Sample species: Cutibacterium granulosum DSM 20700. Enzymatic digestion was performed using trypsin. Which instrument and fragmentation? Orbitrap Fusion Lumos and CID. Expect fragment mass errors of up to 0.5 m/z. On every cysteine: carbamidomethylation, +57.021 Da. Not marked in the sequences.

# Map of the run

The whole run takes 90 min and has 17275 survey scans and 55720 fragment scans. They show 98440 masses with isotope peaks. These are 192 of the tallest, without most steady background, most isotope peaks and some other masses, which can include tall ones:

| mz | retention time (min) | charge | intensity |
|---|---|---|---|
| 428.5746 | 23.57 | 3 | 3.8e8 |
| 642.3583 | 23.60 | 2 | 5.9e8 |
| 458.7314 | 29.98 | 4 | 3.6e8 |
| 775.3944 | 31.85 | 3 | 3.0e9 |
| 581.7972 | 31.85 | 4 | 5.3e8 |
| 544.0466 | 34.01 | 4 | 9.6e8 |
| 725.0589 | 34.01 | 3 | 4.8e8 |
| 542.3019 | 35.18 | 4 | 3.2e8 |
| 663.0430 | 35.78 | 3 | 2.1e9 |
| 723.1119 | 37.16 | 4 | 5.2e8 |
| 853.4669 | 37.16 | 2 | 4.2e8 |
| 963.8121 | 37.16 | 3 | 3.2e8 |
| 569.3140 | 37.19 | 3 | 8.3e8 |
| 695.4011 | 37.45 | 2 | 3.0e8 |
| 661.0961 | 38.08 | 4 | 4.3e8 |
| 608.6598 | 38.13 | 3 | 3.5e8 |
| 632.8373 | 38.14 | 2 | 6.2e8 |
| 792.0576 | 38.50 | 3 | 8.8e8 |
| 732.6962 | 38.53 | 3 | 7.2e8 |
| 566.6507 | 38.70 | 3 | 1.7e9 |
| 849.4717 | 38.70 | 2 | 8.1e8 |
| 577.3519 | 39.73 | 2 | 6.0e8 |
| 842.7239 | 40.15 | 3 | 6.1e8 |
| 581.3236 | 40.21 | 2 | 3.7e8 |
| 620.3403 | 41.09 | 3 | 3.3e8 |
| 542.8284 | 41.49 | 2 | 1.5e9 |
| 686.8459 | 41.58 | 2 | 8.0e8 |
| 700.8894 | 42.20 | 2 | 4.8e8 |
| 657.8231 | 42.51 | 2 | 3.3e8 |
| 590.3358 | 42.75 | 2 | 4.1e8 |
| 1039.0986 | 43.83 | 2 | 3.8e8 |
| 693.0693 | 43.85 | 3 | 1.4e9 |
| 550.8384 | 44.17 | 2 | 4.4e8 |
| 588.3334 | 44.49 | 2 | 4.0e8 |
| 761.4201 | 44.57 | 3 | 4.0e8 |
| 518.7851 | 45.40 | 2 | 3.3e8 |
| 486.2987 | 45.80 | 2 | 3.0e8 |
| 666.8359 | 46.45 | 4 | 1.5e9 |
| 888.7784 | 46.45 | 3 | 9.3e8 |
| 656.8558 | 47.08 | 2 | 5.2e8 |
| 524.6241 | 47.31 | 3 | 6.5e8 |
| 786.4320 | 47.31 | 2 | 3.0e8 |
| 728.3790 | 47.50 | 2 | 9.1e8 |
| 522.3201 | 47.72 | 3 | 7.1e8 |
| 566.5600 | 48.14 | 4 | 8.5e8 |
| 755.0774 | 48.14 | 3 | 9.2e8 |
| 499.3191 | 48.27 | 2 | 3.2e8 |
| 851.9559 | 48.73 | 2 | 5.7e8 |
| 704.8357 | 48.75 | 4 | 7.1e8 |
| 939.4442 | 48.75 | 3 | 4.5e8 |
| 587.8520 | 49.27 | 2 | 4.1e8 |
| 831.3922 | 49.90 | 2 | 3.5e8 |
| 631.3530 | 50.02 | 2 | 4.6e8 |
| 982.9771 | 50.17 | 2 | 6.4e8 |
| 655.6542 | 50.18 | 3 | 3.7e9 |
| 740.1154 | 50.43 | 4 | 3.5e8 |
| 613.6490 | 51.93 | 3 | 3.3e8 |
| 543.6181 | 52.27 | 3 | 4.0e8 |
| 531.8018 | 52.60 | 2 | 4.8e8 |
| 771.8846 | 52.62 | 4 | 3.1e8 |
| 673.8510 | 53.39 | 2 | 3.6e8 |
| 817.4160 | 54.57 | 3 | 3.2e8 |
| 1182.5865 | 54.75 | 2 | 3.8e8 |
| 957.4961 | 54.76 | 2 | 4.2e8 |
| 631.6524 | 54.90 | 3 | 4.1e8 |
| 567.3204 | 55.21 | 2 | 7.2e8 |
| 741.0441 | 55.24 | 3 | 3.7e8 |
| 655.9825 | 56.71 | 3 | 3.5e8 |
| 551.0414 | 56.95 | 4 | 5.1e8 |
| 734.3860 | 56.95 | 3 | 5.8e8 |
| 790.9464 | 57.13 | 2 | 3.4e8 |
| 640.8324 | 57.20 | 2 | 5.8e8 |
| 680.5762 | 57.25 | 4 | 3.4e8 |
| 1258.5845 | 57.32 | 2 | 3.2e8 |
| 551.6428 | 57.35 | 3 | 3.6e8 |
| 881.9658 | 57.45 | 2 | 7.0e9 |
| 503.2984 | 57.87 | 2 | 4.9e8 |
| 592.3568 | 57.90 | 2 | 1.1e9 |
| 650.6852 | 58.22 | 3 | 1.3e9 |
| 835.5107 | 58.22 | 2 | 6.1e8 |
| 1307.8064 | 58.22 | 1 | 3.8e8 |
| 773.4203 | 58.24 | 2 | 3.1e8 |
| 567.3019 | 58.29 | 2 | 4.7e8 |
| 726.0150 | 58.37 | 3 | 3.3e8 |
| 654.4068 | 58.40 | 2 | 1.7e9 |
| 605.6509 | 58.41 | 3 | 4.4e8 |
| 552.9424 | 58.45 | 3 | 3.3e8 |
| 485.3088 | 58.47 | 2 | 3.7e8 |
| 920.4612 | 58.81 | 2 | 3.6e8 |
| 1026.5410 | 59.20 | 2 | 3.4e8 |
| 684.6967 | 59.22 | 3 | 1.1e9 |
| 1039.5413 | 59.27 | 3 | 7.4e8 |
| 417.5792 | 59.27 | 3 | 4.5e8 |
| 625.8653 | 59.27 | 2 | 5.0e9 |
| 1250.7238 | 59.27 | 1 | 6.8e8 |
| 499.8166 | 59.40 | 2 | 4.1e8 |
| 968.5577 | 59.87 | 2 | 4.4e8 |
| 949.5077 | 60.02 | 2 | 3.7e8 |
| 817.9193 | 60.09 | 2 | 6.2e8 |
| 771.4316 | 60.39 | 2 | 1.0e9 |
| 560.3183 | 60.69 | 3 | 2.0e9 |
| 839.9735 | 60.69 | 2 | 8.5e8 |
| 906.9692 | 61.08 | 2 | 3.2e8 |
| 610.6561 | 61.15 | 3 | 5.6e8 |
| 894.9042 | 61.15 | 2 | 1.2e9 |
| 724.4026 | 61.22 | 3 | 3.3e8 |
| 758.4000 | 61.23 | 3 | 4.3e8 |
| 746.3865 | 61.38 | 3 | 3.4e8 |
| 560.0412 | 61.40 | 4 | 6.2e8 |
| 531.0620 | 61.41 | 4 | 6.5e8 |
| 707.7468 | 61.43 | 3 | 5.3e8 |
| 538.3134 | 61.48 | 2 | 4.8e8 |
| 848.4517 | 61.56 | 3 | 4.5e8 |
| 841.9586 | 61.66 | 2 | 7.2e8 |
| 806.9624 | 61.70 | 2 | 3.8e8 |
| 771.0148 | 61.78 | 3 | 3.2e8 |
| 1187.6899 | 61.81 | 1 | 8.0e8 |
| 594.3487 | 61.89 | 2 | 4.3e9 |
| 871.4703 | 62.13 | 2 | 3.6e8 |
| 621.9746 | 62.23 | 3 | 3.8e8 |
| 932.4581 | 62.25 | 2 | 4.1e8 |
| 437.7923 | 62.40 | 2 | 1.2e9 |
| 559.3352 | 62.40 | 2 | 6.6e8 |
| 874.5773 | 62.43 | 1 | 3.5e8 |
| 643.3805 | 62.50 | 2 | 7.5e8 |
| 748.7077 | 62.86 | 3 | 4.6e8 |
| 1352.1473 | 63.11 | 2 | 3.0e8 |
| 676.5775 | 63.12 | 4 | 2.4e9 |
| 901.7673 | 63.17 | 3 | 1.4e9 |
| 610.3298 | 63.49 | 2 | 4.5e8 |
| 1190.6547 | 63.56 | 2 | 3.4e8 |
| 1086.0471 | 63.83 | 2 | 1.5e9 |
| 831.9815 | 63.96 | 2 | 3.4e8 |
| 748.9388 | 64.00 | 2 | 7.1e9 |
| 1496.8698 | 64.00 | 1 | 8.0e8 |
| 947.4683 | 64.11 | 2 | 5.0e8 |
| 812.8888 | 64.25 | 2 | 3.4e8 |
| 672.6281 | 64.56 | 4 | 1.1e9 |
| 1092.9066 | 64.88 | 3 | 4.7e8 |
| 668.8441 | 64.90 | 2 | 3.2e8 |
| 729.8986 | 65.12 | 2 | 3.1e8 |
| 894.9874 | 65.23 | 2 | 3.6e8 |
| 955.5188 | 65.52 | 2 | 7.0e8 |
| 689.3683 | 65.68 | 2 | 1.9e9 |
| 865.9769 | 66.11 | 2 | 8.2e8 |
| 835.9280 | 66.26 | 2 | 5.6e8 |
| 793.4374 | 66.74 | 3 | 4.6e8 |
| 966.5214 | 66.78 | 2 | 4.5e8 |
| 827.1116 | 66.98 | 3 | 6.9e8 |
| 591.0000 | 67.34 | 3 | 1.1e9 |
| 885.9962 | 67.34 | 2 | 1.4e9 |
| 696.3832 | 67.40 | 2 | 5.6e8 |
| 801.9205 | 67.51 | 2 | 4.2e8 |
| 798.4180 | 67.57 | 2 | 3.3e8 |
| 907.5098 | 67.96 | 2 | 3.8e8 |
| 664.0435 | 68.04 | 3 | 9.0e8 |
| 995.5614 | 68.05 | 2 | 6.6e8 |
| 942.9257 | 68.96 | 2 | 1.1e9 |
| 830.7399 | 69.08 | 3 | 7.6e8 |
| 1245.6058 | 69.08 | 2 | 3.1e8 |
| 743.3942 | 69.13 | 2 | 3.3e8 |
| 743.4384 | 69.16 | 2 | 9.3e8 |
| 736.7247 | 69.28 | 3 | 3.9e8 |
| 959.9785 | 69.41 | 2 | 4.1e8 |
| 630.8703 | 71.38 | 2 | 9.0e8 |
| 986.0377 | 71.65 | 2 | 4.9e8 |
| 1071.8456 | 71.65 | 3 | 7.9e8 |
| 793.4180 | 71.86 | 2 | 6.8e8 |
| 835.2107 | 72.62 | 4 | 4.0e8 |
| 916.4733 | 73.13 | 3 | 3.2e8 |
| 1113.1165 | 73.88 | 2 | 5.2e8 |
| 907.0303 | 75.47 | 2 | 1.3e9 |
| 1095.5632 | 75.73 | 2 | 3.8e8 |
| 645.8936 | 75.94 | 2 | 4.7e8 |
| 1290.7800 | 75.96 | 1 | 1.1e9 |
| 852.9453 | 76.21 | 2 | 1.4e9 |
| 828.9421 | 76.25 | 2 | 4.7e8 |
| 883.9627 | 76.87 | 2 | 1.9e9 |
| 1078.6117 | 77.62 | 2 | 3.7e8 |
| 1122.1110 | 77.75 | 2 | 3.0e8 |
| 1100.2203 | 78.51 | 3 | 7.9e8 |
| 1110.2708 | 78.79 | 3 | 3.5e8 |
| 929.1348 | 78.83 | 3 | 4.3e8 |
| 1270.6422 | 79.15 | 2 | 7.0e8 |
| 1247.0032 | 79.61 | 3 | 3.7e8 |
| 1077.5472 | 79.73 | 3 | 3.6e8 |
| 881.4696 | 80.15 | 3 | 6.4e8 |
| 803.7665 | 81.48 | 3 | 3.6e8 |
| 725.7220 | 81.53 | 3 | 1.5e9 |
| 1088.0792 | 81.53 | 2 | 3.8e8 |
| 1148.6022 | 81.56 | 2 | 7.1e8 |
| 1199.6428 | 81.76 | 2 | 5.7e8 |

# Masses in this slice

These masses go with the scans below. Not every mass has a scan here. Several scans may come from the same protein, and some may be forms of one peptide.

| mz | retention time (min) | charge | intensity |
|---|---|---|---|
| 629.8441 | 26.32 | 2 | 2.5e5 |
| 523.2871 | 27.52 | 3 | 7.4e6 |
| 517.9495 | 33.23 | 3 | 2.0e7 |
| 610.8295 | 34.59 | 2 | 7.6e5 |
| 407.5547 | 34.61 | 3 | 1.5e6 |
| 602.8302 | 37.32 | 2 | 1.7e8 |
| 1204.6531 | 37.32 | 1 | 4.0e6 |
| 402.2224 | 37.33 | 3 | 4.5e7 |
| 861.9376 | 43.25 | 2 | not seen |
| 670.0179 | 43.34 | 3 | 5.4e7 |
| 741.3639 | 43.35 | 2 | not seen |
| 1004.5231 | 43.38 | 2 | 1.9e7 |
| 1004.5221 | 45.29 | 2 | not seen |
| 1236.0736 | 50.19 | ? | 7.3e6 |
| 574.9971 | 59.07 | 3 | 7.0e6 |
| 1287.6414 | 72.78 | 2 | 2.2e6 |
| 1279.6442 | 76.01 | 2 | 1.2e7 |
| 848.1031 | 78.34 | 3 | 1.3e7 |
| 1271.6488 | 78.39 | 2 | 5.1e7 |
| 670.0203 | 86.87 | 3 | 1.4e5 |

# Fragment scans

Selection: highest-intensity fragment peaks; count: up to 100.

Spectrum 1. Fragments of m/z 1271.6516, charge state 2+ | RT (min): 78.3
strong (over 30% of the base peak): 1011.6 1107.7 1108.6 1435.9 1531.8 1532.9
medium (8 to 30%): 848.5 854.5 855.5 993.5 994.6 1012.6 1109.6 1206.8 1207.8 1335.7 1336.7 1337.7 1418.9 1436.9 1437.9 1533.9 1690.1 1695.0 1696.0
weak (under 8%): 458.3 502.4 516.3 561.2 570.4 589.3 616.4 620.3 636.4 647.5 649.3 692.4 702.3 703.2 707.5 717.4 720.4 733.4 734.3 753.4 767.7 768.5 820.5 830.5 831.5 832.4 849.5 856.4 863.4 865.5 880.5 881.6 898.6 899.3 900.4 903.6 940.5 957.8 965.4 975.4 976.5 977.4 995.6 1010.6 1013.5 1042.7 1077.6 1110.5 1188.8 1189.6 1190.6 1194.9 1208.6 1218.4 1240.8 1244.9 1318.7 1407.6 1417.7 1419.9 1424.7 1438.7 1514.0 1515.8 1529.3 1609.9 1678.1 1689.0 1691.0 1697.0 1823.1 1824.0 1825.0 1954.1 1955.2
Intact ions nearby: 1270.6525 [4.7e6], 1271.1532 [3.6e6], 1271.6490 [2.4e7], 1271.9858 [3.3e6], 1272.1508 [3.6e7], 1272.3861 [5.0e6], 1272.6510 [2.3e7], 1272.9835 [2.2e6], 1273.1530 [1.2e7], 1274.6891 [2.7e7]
Peak labels: 636.4 is y5 | 854.5 is y7 | 1010.6 is y9 | 1107.7 is y10 | 1206.8 is y11 | 1335.7 is y12 | 1531.8 is y14 | 1695.0 is y15 | 1823.1 is y16 | 1954.1 is y17 | 589.3 is b6 | 720.4 is b7 | 848.5 is b8 | 1011.6 is b9 | 1336.7 is b12 | 1435.9 is b13 | 1532.9 is b14 | 1689.0 is b16 | 1188.8 is y11-18 | 830.5 is b8-18 | 1418.9 is b13-17 | 820.5 is a8 | 993.5 is b9-18 or y9-17 | 849.5 is b8 isotope | 855.5 is y7 isotope | 1012.6 is b9 isotope | 1337.7 is b12 isotope | 1419.9 is b13-17 isotope | 1436.9 is b13 isotope | 1533.9 is b14 isotope | 1955.2 is y17 isotope
Best hit: AGLFLSMQYPVEVPGVSMSNFLR
Assignment confidence: very high, 99%

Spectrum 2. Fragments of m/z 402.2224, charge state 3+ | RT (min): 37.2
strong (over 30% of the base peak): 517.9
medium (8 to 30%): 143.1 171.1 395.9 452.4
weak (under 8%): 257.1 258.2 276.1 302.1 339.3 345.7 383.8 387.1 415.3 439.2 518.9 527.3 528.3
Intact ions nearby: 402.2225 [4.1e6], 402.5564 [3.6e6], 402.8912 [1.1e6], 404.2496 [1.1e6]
Peak labels: 276.1 is y2 | 439.2 is y3 | 339.3 is y5(2+) | 395.9 is y6(2+) | 452.4 is y7(2+) | 517.9 is y8(2+) | 345.7 is y8(3+) | 171.1 is b2 | 302.1 is b3 | 415.3 is b4 | 528.3 is b5 | 143.1 is a2
Best hit: GLMLITHYTR
Assignment confidence: very high, 99%

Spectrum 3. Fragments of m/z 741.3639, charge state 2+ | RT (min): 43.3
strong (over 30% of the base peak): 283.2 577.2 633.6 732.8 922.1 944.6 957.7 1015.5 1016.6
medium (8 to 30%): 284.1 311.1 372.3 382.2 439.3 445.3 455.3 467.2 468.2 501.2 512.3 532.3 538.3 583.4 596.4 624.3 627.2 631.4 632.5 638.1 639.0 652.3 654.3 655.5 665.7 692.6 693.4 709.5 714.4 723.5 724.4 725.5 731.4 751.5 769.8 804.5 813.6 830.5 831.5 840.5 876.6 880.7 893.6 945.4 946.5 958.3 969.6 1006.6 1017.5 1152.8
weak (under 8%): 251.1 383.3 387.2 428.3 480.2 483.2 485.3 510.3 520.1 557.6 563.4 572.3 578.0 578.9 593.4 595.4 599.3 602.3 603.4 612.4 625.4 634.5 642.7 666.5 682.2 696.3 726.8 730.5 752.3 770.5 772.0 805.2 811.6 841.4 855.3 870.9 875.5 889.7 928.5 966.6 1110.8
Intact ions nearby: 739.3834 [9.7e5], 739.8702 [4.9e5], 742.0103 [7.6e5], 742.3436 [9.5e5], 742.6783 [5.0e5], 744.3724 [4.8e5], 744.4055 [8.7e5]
Peak labels: 372.3 is y4 | 501.2 is y5 | 602.3 is y6 | 731.4 is y7 | 830.5 is y8 | 944.6 is y9 | 1015.5 is y10 | 577.2 is y11(2+) | 633.6 is y12(2+) | 467.2 is b4 | 538.3 is b5 | 652.3 is b6 | 751.5 is b7 | 283.2 is y3-18 | 714.4 is y7-17 | 439.3 is a4 | 510.3 is a5 | 624.3 is a6 | 732.8 is precursor-18(2+) | 752.3 is b7 isotope | 831.5 is y8 isotope | 945.4 is y9 isotope | 1016.6 is y10 isotope
Best hit: TDLHANVETEAGPK
Assignment confidence: very high, 99%

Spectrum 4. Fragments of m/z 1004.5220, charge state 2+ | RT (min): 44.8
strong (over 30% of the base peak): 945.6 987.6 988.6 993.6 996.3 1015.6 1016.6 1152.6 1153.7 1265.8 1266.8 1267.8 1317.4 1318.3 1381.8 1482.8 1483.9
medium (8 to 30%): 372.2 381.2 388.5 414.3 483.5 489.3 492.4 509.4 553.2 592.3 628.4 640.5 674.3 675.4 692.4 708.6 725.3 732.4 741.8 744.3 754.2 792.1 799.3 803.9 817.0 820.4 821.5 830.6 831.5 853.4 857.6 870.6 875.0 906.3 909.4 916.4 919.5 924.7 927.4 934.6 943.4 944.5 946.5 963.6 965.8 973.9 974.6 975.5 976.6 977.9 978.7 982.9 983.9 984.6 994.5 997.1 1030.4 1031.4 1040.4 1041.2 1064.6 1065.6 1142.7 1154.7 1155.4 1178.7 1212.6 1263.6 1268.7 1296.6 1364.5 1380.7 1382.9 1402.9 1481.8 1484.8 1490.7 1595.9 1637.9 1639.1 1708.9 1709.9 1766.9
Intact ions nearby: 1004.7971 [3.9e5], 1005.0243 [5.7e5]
Relative to scan 3, this peptide measures about 526.32 Da heavier. Shared peaks include scan 3's y4, y8, y9 and y10. Shifted by that mass: that scan's b4 to 993.6 (b9 here), b5 to 1064.6 (b10 here), b6 to 1178.7 (b11 here).
Peak labels: 372.2 is y4 | 830.6 is y8 | 944.5 is y9 | 1015.6 is y10 | 1152.6 is y11 | 1265.8 is y12 | 1380.7 is y13 | 1481.8 is y14 | 414.3 is b4 | 628.4 is b6 | 993.6 is b9 | 1064.6 is b10 | 1178.7 is b11 | 509.4 is b5-18 | 976.6 is b9-17 | 831.5 is y8 isotope | 994.5 is b9 isotope | 1016.6 is y10 isotope
Best hit: ATLQITDLHANVETEAGPK
Assignment confidence: very high, 99%

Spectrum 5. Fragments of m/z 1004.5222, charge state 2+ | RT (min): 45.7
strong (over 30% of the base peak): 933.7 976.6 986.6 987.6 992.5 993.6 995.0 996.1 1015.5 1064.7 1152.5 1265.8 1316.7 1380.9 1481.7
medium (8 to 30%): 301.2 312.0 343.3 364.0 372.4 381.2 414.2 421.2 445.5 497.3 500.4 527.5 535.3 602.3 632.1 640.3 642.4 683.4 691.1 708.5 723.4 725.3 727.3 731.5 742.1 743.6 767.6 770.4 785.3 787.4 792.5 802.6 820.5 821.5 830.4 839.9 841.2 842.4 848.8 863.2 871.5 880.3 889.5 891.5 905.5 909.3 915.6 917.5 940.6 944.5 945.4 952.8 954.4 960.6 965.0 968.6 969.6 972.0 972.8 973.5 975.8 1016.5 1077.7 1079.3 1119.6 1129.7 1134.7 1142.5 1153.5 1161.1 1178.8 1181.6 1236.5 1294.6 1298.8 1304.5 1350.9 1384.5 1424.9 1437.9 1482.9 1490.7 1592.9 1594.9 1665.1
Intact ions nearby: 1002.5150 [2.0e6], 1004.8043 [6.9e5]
Same precursor as scan 4. The peaks in common include that scan's y4, y8, y9, y10, y11, y12, y13 and y14.
Peak labels: 301.2 is y3 | 372.4 is y4 | 602.3 is y6 | 731.5 is y7 | 830.4 is y8 | 944.5 is y9 | 1015.5 is y10 | 1152.5 is y11 | 1265.8 is y12 | 1380.9 is y13 | 691.1 is y13(2+) | 1481.7 is y14 | 1594.9 is y15 | 414.2 is b4 | 527.5 is b5 | 743.6 is b7 | 993.6 is b9 | 1064.7 is b10 | 976.6 is b9-17 | 995.0 is precursor-18(2+) | 1016.5 is y10 isotope | 1153.5 is y11 isotope | 1482.9 is y14 isotope
Best hit: ATLQITDLHANVETEAGPK
Assignment confidence: very high, 99%

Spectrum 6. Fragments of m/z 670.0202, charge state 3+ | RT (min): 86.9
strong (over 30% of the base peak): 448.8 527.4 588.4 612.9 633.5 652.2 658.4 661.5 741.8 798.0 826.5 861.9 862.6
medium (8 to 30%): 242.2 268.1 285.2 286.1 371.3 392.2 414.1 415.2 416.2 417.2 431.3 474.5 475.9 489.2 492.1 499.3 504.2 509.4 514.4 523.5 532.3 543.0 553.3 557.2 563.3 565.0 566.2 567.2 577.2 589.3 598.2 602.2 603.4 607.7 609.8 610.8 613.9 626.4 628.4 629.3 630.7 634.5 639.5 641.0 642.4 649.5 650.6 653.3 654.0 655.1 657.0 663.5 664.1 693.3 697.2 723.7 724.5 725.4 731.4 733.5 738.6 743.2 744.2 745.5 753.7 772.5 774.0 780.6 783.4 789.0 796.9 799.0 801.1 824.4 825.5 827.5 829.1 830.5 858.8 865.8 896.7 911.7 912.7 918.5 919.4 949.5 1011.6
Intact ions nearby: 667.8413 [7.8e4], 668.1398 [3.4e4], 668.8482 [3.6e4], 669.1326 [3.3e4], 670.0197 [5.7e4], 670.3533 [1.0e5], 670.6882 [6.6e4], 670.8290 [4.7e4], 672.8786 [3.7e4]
The same neutral mass as scan 5, in a different charge state, but 41 min later. The peaks in common include scan 5's b4, b5, y6, y7 and y8.
Peak labels: 602.2 is y6 | 731.4 is y7 | 830.5 is y8 | 633.5 is y12(2+) | 741.8 is y14(2+) | 798.0 is y15(2+) | 861.9 is y16(2+) | 918.5 is y17(2+) | 612.9 is y17(3+) | 414.1 is b4 | 527.4 is b5 | 628.4 is b6 | 639.5 is b12(2+)
Best hit: ATLQITDLHANVETEAGPK
Assignment confidence: very high, 99%

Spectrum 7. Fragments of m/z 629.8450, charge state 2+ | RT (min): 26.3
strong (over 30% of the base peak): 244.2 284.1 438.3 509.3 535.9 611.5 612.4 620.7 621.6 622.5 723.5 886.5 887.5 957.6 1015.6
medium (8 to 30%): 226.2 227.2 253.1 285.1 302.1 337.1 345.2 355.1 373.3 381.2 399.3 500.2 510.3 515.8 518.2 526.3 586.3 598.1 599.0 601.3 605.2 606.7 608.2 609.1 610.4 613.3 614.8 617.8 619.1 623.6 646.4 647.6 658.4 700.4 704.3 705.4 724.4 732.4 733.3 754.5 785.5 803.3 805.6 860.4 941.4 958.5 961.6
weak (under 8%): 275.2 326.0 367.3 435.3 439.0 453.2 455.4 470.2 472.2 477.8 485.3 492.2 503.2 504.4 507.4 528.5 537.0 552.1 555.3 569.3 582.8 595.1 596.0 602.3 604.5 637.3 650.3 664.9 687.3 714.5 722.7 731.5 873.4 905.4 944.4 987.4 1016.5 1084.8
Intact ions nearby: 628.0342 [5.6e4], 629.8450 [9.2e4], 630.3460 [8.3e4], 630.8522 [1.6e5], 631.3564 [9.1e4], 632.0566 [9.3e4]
Peak labels: 244.2 is y2 | 381.2 is y3 | 438.3 is y4 | 509.3 is y5 | 723.5 is y7 | 886.5 is y8 | 957.6 is y9 | 535.9 is y10(2+) | 302.1 is b3 | 373.3 is b4 | 637.3 is b6 | 1015.6 is b10 | 226.2 is y2-18 | 284.1 is b3-18 | 355.1 is b4-18 | 732.4 is b7-18 | 860.4 is b9-18 | 345.2 is a4 | 620.7 is precursor-18(2+) | 724.4 is y7 isotope | 887.5 is y8 isotope | 958.5 is y9 isotope | 1016.5 is b10 isotope
Best hit: STLAYTLAGHPK
Assignment confidence: very high, 99%

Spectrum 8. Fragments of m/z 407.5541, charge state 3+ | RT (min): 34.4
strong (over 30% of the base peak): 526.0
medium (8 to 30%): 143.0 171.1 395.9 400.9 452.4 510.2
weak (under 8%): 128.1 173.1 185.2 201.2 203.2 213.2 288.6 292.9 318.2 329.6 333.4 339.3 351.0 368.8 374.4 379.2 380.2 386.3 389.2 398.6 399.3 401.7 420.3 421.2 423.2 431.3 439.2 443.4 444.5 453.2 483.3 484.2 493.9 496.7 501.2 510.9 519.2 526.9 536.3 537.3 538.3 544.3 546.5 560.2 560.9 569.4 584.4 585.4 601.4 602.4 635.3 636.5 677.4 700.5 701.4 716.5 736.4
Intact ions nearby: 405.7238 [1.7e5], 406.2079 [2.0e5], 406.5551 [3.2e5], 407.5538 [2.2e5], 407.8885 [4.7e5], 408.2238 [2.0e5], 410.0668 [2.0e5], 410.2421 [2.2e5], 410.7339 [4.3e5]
Relative to scan 2, the neutral mass is about 16.00 Da heavier. Recurring here: that scan's b2, y5(2+), y6(2+) and y7(2+). Moved by the same mass, divided by the ion's charge: scan 2's b3 to 318.2, y8(2+) to 526.0.
Peak labels: 339.3 is y5(2+) | 395.9 is y6(2+) | 452.4 is y7(2+) | 526.0 is y8(2+) | 171.1 is b2 | 318.2 is b3 | 143.0 is a2
Best hit: GLM(ox)LITHYTR
Assignment confidence: very high, 99%

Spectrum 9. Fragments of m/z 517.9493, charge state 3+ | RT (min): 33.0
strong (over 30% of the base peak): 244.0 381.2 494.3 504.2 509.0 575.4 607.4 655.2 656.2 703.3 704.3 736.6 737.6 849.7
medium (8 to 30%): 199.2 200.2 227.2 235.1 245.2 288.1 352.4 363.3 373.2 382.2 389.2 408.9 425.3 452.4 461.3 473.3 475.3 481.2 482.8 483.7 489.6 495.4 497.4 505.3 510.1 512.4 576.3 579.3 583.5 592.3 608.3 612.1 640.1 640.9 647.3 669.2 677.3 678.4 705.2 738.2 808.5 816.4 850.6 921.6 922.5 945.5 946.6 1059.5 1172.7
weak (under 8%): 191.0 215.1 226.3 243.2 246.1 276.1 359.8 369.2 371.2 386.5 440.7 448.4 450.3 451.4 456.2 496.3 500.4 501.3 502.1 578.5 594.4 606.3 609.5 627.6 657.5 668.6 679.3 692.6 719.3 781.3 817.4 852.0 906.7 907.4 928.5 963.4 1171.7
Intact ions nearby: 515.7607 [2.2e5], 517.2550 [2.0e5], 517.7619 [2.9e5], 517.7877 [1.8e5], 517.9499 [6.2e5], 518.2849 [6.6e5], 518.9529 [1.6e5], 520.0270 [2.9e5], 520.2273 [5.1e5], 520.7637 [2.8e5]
Peak labels: 381.2 is y3 | 494.3 is y4 | 607.4 is y5 | 736.6 is y6 | 849.7 is y7 | 425.3 is y7(2+) | 489.6 is y8(2+) | 373.2 is b3 | 504.2 is b4 | 575.4 is b5 | 288.1 is b5(2+) | 352.4 is b6(2+) | 816.4 is b7 | 408.9 is b7(2+) | 945.5 is b8 | 473.3 is b8(2+) | 1171.7 is b10 | 363.3 is y3-18 | 227.2 is y2-17 or b2-17 | 244.0 is y2 or b2 | 655.2 is y11(2+) or b11(2+) | 703.3 is b6 or b12(2+) | 382.2 is y3 isotope | 505.3 is b4 isotope | 576.3 is b5 isotope | 608.3 is y5 isotope | 737.6 is y6 isotope | 817.4 is b7 isotope | 850.6 is y7 isotope | 946.6 is b8 isotope
Best hit: RSEMAQLELLHPK
Assignment confidence: very high, 99%

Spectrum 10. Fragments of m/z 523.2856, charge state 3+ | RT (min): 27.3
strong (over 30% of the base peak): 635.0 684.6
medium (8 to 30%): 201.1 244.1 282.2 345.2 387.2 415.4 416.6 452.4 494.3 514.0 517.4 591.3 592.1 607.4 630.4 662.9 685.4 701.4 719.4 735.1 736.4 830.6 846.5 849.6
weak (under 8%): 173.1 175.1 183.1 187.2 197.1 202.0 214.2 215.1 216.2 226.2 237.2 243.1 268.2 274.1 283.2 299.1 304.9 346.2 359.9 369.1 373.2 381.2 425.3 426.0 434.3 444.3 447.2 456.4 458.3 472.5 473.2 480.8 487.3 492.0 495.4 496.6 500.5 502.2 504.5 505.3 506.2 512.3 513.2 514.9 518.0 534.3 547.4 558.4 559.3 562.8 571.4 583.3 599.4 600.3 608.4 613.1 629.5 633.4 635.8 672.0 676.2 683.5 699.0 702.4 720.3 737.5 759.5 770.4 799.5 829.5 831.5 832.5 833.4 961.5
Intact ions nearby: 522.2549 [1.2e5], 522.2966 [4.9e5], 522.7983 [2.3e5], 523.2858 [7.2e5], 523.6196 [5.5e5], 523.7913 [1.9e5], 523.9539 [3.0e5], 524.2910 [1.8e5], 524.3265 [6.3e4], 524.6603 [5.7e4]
Against scan 9, this peptide measures about 16.01 Da heavier. The peaks in common include that scan's b3, y3, y4, y5, y6 and y7. Moved by the same mass: that scan's b5 to 591.3, b8 to 961.5.
Peak labels: 381.2 is y3 | 494.3 is y4 | 607.4 is y5 | 736.4 is y6 | 849.6 is y7 | 373.2 is b3 | 591.3 is b5 | 961.5 is b8 | 502.2 is b4-18 | 345.2 is a3 | 244.1 is y2 or b2 | 662.9 is y11(2+) or b11(2+) | 719.4 is b6 or y6-17 | 517.4 is precursor-18(3+) | 495.4 is y4 isotope | 608.4 is y5 isotope | 737.5 is y6 isotope
Best hit: RSEM(ox)AQLELLHPK
Assignment confidence: high, 90%

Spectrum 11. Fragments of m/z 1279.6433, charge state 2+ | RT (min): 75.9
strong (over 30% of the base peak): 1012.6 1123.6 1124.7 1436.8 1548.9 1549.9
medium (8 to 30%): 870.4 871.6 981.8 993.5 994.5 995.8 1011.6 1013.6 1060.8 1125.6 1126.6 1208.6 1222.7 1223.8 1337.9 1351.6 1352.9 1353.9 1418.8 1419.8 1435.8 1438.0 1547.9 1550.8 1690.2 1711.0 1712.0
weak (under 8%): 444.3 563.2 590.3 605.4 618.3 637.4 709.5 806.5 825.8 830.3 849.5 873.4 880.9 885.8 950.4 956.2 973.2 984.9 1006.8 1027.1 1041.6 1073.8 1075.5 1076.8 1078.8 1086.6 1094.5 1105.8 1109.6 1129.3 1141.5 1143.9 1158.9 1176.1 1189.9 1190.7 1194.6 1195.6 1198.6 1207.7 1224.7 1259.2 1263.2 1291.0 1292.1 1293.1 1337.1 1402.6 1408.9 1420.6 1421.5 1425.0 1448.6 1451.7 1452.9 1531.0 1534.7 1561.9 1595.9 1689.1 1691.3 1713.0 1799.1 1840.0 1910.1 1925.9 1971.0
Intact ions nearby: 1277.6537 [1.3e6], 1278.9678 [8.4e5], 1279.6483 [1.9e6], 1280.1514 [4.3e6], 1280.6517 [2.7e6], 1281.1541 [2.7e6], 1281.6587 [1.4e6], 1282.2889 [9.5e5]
Compared with scan 1, the neutral mass is about 15.98 Da heavier. Shared peaks include scan 1's b9, b13 and b16. Shifted by that mass: scan 1's y7 to 870.4, y10 to 1123.6, y11 to 1222.7, y12 to 1351.6, y14 to 1547.9.
Peak labels: 870.4 is y7 | 1123.6 is y10 | 1222.7 is y11 | 1351.6 is y12 | 1547.9 is y14 | 1711.0 is y15 | 1011.6 is b9 | 1207.7 is b11 | 1435.8 is b13 | 1689.1 is b16 | 618.3 is y5-18 | 993.5 is b9-18 | 1418.8 is b13-17 | 1561.9 is a15 | 1223.8 is y11 isotope | 1419.8 is b13-17 isotope | 1712.0 is y15 isotope
Best hit: AGLFLSMQYPVEVPGVSM(ox)SNFLR
Assignment confidence: high, 90%

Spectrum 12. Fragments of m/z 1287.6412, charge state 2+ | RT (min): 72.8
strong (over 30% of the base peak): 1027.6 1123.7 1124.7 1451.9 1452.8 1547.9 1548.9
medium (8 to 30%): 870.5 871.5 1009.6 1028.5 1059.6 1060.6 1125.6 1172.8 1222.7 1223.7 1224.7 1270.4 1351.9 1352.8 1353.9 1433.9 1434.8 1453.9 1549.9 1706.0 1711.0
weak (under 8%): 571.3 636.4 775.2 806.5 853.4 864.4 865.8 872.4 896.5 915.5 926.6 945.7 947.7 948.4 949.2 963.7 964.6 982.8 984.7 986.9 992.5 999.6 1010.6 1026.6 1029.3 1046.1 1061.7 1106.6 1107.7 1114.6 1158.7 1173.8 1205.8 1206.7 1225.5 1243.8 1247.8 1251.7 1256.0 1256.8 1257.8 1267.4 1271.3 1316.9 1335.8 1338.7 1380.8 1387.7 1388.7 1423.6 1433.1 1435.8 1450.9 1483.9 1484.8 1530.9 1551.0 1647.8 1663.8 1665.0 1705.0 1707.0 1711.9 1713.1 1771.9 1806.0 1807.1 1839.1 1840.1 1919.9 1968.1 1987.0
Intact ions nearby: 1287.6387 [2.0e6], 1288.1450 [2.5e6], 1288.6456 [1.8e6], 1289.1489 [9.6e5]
Compared with scan 11, this peptide measures about 16.00 Da heavier. The peaks in common include scan 11's y7, y10, y11, y12, y14 and y15. Shifted by that mass: that scan's b9 to 1027.6, b11 to 1223.7, b13 to 1451.9, b16 to 1705.0.
Peak labels: 636.4 is y5 | 870.5 is y7 | 1026.6 is y9 | 1123.7 is y10 | 1222.7 is y11 | 1351.9 is y12 | 1450.9 is y13 | 1547.9 is y14 | 1711.0 is y15 | 1839.1 is y16 | 864.4 is b8 | 1027.6 is b9 | 1223.7 is b11 | 1352.8 is b12 | 1451.9 is b13 | 1705.0 is b16 | 853.4 is y7-17 | 1968.1 is y17-18 | 1107.7 is b10-17 | 1335.8 is b12-17 | 1433.9 is b13-18 | 999.6 is a9 | 1009.6 is b9-18 or y9-17 | 871.5 is y7 isotope | 1028.5 is b9 isotope | 1224.7 is b11 isotope | 1353.9 is b12 isotope | 1452.8 is b13 isotope | 1711.9 is y15 isotope
Best hit: AGLFLSM(ox)QYPVEVPGVSM(ox)SNFLR
Assignment confidence: very high, 99%

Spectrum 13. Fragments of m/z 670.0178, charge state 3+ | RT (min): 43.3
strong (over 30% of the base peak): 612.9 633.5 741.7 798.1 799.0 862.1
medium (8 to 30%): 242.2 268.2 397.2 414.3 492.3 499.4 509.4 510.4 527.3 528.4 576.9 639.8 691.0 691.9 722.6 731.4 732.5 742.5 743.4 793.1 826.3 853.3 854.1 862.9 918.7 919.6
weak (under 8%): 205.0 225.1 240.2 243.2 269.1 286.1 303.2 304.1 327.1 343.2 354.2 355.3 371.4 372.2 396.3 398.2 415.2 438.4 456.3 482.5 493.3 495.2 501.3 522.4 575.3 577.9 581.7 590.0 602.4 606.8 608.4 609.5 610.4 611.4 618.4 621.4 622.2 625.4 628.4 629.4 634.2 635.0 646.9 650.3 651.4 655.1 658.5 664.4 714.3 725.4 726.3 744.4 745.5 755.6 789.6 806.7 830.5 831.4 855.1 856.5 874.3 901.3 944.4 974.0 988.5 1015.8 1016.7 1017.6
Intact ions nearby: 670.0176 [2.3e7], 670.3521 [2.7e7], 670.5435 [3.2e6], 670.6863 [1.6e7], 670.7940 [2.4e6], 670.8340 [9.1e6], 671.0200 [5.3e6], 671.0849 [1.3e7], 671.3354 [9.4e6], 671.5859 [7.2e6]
Same neutral mass as scan 5, at another charge, but 2 min earlier. Shared peaks include scan 5's b4, b5, y4, y6, y7, y8, y9 and y13(2+).
Peak labels: 372.2 is y4 | 501.3 is y5 | 602.4 is y6 | 731.4 is y7 | 830.5 is y8 | 944.4 is y9 | 576.9 is y11(2+) | 633.5 is y12(2+) | 691.0 is y13(2+) | 741.7 is y14(2+) | 798.1 is y15(2+) | 862.1 is y16(2+) | 918.7 is y17(2+) | 612.9 is y17(3+) | 414.3 is b4 | 527.3 is b5 | 628.4 is b6 | 856.5 is b8 | 639.8 is b12(2+) | 268.2 is b3-18 | 397.2 is b4-17 | 509.4 is b5-18 | 499.4 is y10-18(2+) or a5 | 398.2 is b4-17 isotope | 415.2 is b4 isotope | 528.4 is b5 isotope | 629.4 is b6 isotope
Best hit: ATLQITDLHANVETEAGPK
Assignment confidence: very high, 99%

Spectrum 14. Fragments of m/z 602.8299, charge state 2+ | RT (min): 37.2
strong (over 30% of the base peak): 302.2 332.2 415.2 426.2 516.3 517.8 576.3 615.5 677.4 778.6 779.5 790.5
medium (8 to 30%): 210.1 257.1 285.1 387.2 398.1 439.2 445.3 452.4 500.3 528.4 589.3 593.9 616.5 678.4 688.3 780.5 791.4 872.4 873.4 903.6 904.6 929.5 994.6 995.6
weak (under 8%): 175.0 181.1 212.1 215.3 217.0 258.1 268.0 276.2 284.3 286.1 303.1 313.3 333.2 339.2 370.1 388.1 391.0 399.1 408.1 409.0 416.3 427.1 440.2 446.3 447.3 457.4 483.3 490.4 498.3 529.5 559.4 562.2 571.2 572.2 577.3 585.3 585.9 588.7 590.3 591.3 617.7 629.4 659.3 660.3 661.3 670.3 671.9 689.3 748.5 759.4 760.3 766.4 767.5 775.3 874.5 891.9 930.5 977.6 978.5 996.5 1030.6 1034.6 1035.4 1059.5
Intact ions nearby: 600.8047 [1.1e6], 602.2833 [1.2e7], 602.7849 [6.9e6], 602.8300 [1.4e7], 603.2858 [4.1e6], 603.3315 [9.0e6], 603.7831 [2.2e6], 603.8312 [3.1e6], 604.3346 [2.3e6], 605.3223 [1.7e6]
Same neutral mass as scan 2, at another charge and at about the same time. Shared peaks include that scan's b3, b4, b5, y2, y3, y7(2+) and y8(2+).
Peak labels: 175.0 is y1 | 276.2 is y2 | 439.2 is y3 | 576.3 is y4 | 677.4 is y5 | 790.5 is y6 | 903.6 is y7 | 452.4 is y7(2+) | 1034.6 is y8 | 517.8 is y8(2+) | 302.2 is b3 | 415.2 is b4 | 528.4 is b5 | 629.4 is b6 | 766.4 is b7 | 929.5 is b8 | 1030.6 is b9 | 659.3 is y5-18 | 660.3 is y5-17 | 285.1 is b3-17 | 748.5 is b7-18 | 387.2 is a4 | 500.3 is a5 | 593.9 is precursor-18(2+) | 416.3 is b4 isotope | 440.2 is y3 isotope | 529.5 is b5 isotope | 577.3 is y4 isotope | 678.4 is y5 isotope | 767.5 is b7 isotope | 791.4 is y6 isotope | 904.6 is y7 isotope | 930.5 is b8 isotope
Best hit: GLMLITHYTR
Assignment confidence: very high, 99%

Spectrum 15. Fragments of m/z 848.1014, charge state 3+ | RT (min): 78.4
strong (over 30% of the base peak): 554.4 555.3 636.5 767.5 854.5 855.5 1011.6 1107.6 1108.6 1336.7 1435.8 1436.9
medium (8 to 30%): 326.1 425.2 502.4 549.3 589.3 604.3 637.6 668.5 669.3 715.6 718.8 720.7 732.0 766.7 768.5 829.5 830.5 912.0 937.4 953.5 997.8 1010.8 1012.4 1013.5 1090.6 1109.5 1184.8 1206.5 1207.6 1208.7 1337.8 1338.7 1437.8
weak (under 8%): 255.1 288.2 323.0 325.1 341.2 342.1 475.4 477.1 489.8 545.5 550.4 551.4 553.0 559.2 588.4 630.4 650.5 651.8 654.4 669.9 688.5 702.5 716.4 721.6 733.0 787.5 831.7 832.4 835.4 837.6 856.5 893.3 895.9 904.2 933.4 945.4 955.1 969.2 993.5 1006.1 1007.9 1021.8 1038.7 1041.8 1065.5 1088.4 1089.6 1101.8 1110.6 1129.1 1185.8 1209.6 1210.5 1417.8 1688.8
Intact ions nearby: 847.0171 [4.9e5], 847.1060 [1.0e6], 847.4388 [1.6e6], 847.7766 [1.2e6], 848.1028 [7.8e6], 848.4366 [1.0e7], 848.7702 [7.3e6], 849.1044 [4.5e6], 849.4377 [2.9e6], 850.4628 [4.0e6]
The same neutral mass as scan 1, in a different charge state and at about the same time. The peaks in common include scan 1's b6, b9, b12, b13, y5, y7, y9 and y10.
Peak labels: 288.2 is y2 | 549.3 is y4 | 636.5 is y5 | 767.5 is y6 | 854.5 is y7 | 953.5 is y8 | 1010.8 is y9 | 1107.6 is y10 | 554.4 is y10(2+) | 668.5 is y12(2+) | 766.7 is y14(2+) | 912.0 is y16(2+) | 502.4 is b5 | 589.3 is b6 | 1011.6 is b9 | 1336.7 is b12 | 669.3 is b12(2+) | 1435.8 is b13 | 718.8 is b13(2+) | 997.8 is b19(2+) | 1184.8 is b22(2+) | 837.6 is y7-17 | 702.5 is b7-18 | 830.5 is b8-18 | 604.3 is b11(2+) or y11(2+) | 1090.6 is b10-18 or y10-17 | 1207.6 is y21(2+) or b11 | 550.4 is y4 isotope | 637.6 is y5 isotope | 768.5 is y6 isotope | 855.5 is y7 isotope | 1012.4 is b9 isotope | 1337.8 is b12 isotope | 1436.9 is b13 isotope
Best hit: AGLFLSMQYPVEVPGVSMSNFLR
Assignment confidence: very high, 99%

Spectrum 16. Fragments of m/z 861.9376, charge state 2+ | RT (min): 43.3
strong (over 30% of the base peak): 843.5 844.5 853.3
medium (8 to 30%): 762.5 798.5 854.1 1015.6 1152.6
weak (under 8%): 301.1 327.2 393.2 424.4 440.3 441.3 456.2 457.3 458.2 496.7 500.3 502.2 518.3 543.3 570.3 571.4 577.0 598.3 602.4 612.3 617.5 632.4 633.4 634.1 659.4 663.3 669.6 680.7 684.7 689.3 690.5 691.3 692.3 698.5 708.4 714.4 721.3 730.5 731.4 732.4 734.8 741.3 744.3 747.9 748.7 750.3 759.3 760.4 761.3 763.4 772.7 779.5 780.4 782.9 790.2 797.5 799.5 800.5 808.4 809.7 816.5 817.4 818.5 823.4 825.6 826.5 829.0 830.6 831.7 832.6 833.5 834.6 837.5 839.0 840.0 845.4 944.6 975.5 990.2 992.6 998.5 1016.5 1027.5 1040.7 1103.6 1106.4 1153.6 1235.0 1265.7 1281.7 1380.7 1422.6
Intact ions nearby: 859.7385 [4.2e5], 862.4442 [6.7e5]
Compared with scan 3, this peptide measures about 241.15 Da heavier. Recurring here: that scan's y6, y7, y9, y10, y11(2+) and y12(2+). Moved by the same mass: scan 3's b4 to 708.4 (b6 here), b5 to 779.5 (b7 here).
Peak labels: 602.4 is y6 | 731.4 is y7 | 944.6 is y9 | 1015.6 is y10 | 1152.6 is y11 | 577.0 is y11(2+) | 1265.7 is y12 | 633.4 is y12(2+) | 571.4 is b5 | 708.4 is b6 | 779.5 is b7 | 998.5 is y10-17 | 440.3 is b4-18 | 441.3 is b4-17 | 690.5 is b6-18 | 691.3 is b6-17 | 762.5 is b7-17 | 975.5 is b9-17 | 1103.6 is b10-18 | 543.3 is a5 | 853.3 is precursor-18(2+) | 692.3 is b6-17 isotope | 763.4 is b7-17 isotope | 1016.5 is y10 isotope | 1153.6 is y11 isotope
Best hit: QITDLHANVETEAGPK
Assignment confidence: very high, 99%

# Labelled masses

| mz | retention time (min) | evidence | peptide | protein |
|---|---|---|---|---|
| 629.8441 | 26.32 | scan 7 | STLAYTLAGHPK | sufC |
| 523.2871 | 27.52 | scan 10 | RSEM(ox)AQLELLHPK | sufC |
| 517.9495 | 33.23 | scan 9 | RSEMAQLELLHPK | sufC |
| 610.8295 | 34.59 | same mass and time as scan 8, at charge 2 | GLM(ox)LITHYTR | sufC |
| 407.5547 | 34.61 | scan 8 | GLM(ox)LITHYTR | sufC |
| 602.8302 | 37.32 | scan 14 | GLMLITHYTR | sufC |
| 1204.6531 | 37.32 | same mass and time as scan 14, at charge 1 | GLMLITHYTR | sufC |
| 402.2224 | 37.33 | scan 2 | GLMLITHYTR | sufC |
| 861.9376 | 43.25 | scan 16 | QITDLHANVETEAGPK | sufC |
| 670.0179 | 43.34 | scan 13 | ATLQITDLHANVETEAGPK | sufC |
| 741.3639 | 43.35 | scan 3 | TDLHANVETEAGPK | sufC |
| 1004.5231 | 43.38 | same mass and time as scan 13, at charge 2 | ATLQITDLHANVETEAGPK | sufC |
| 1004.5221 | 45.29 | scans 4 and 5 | ATLQITDLHANVETEAGPK | sufC |
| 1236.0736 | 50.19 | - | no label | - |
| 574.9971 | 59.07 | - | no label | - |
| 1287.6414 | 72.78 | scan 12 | AGLFLSM(ox)QYPVEVPGVSM(ox)SNFLR | sufC |
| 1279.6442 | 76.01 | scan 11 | AGLFLSMQYPVEVPGVSM(ox)SNFLR | sufC |
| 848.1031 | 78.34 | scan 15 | AGLFLSMQYPVEVPGVSMSNFLR | sufC |
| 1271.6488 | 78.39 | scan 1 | AGLFLSMQYPVEVPGVSMSNFLR | sufC |
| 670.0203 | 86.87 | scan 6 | ATLQITDLHANVETEAGPK | sufC |

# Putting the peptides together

- Scans 1, 2, 3, 4, 5, 6, 7, 8, 9, 10, 11, 12, 13, 14, 15 and 16: 7 peptides of Cysteine desulfurase (sufC, U1FFP1). These scans cover residues 2-20, 47-58, 84-106, 155-167 and 200-209 of its 255 residues.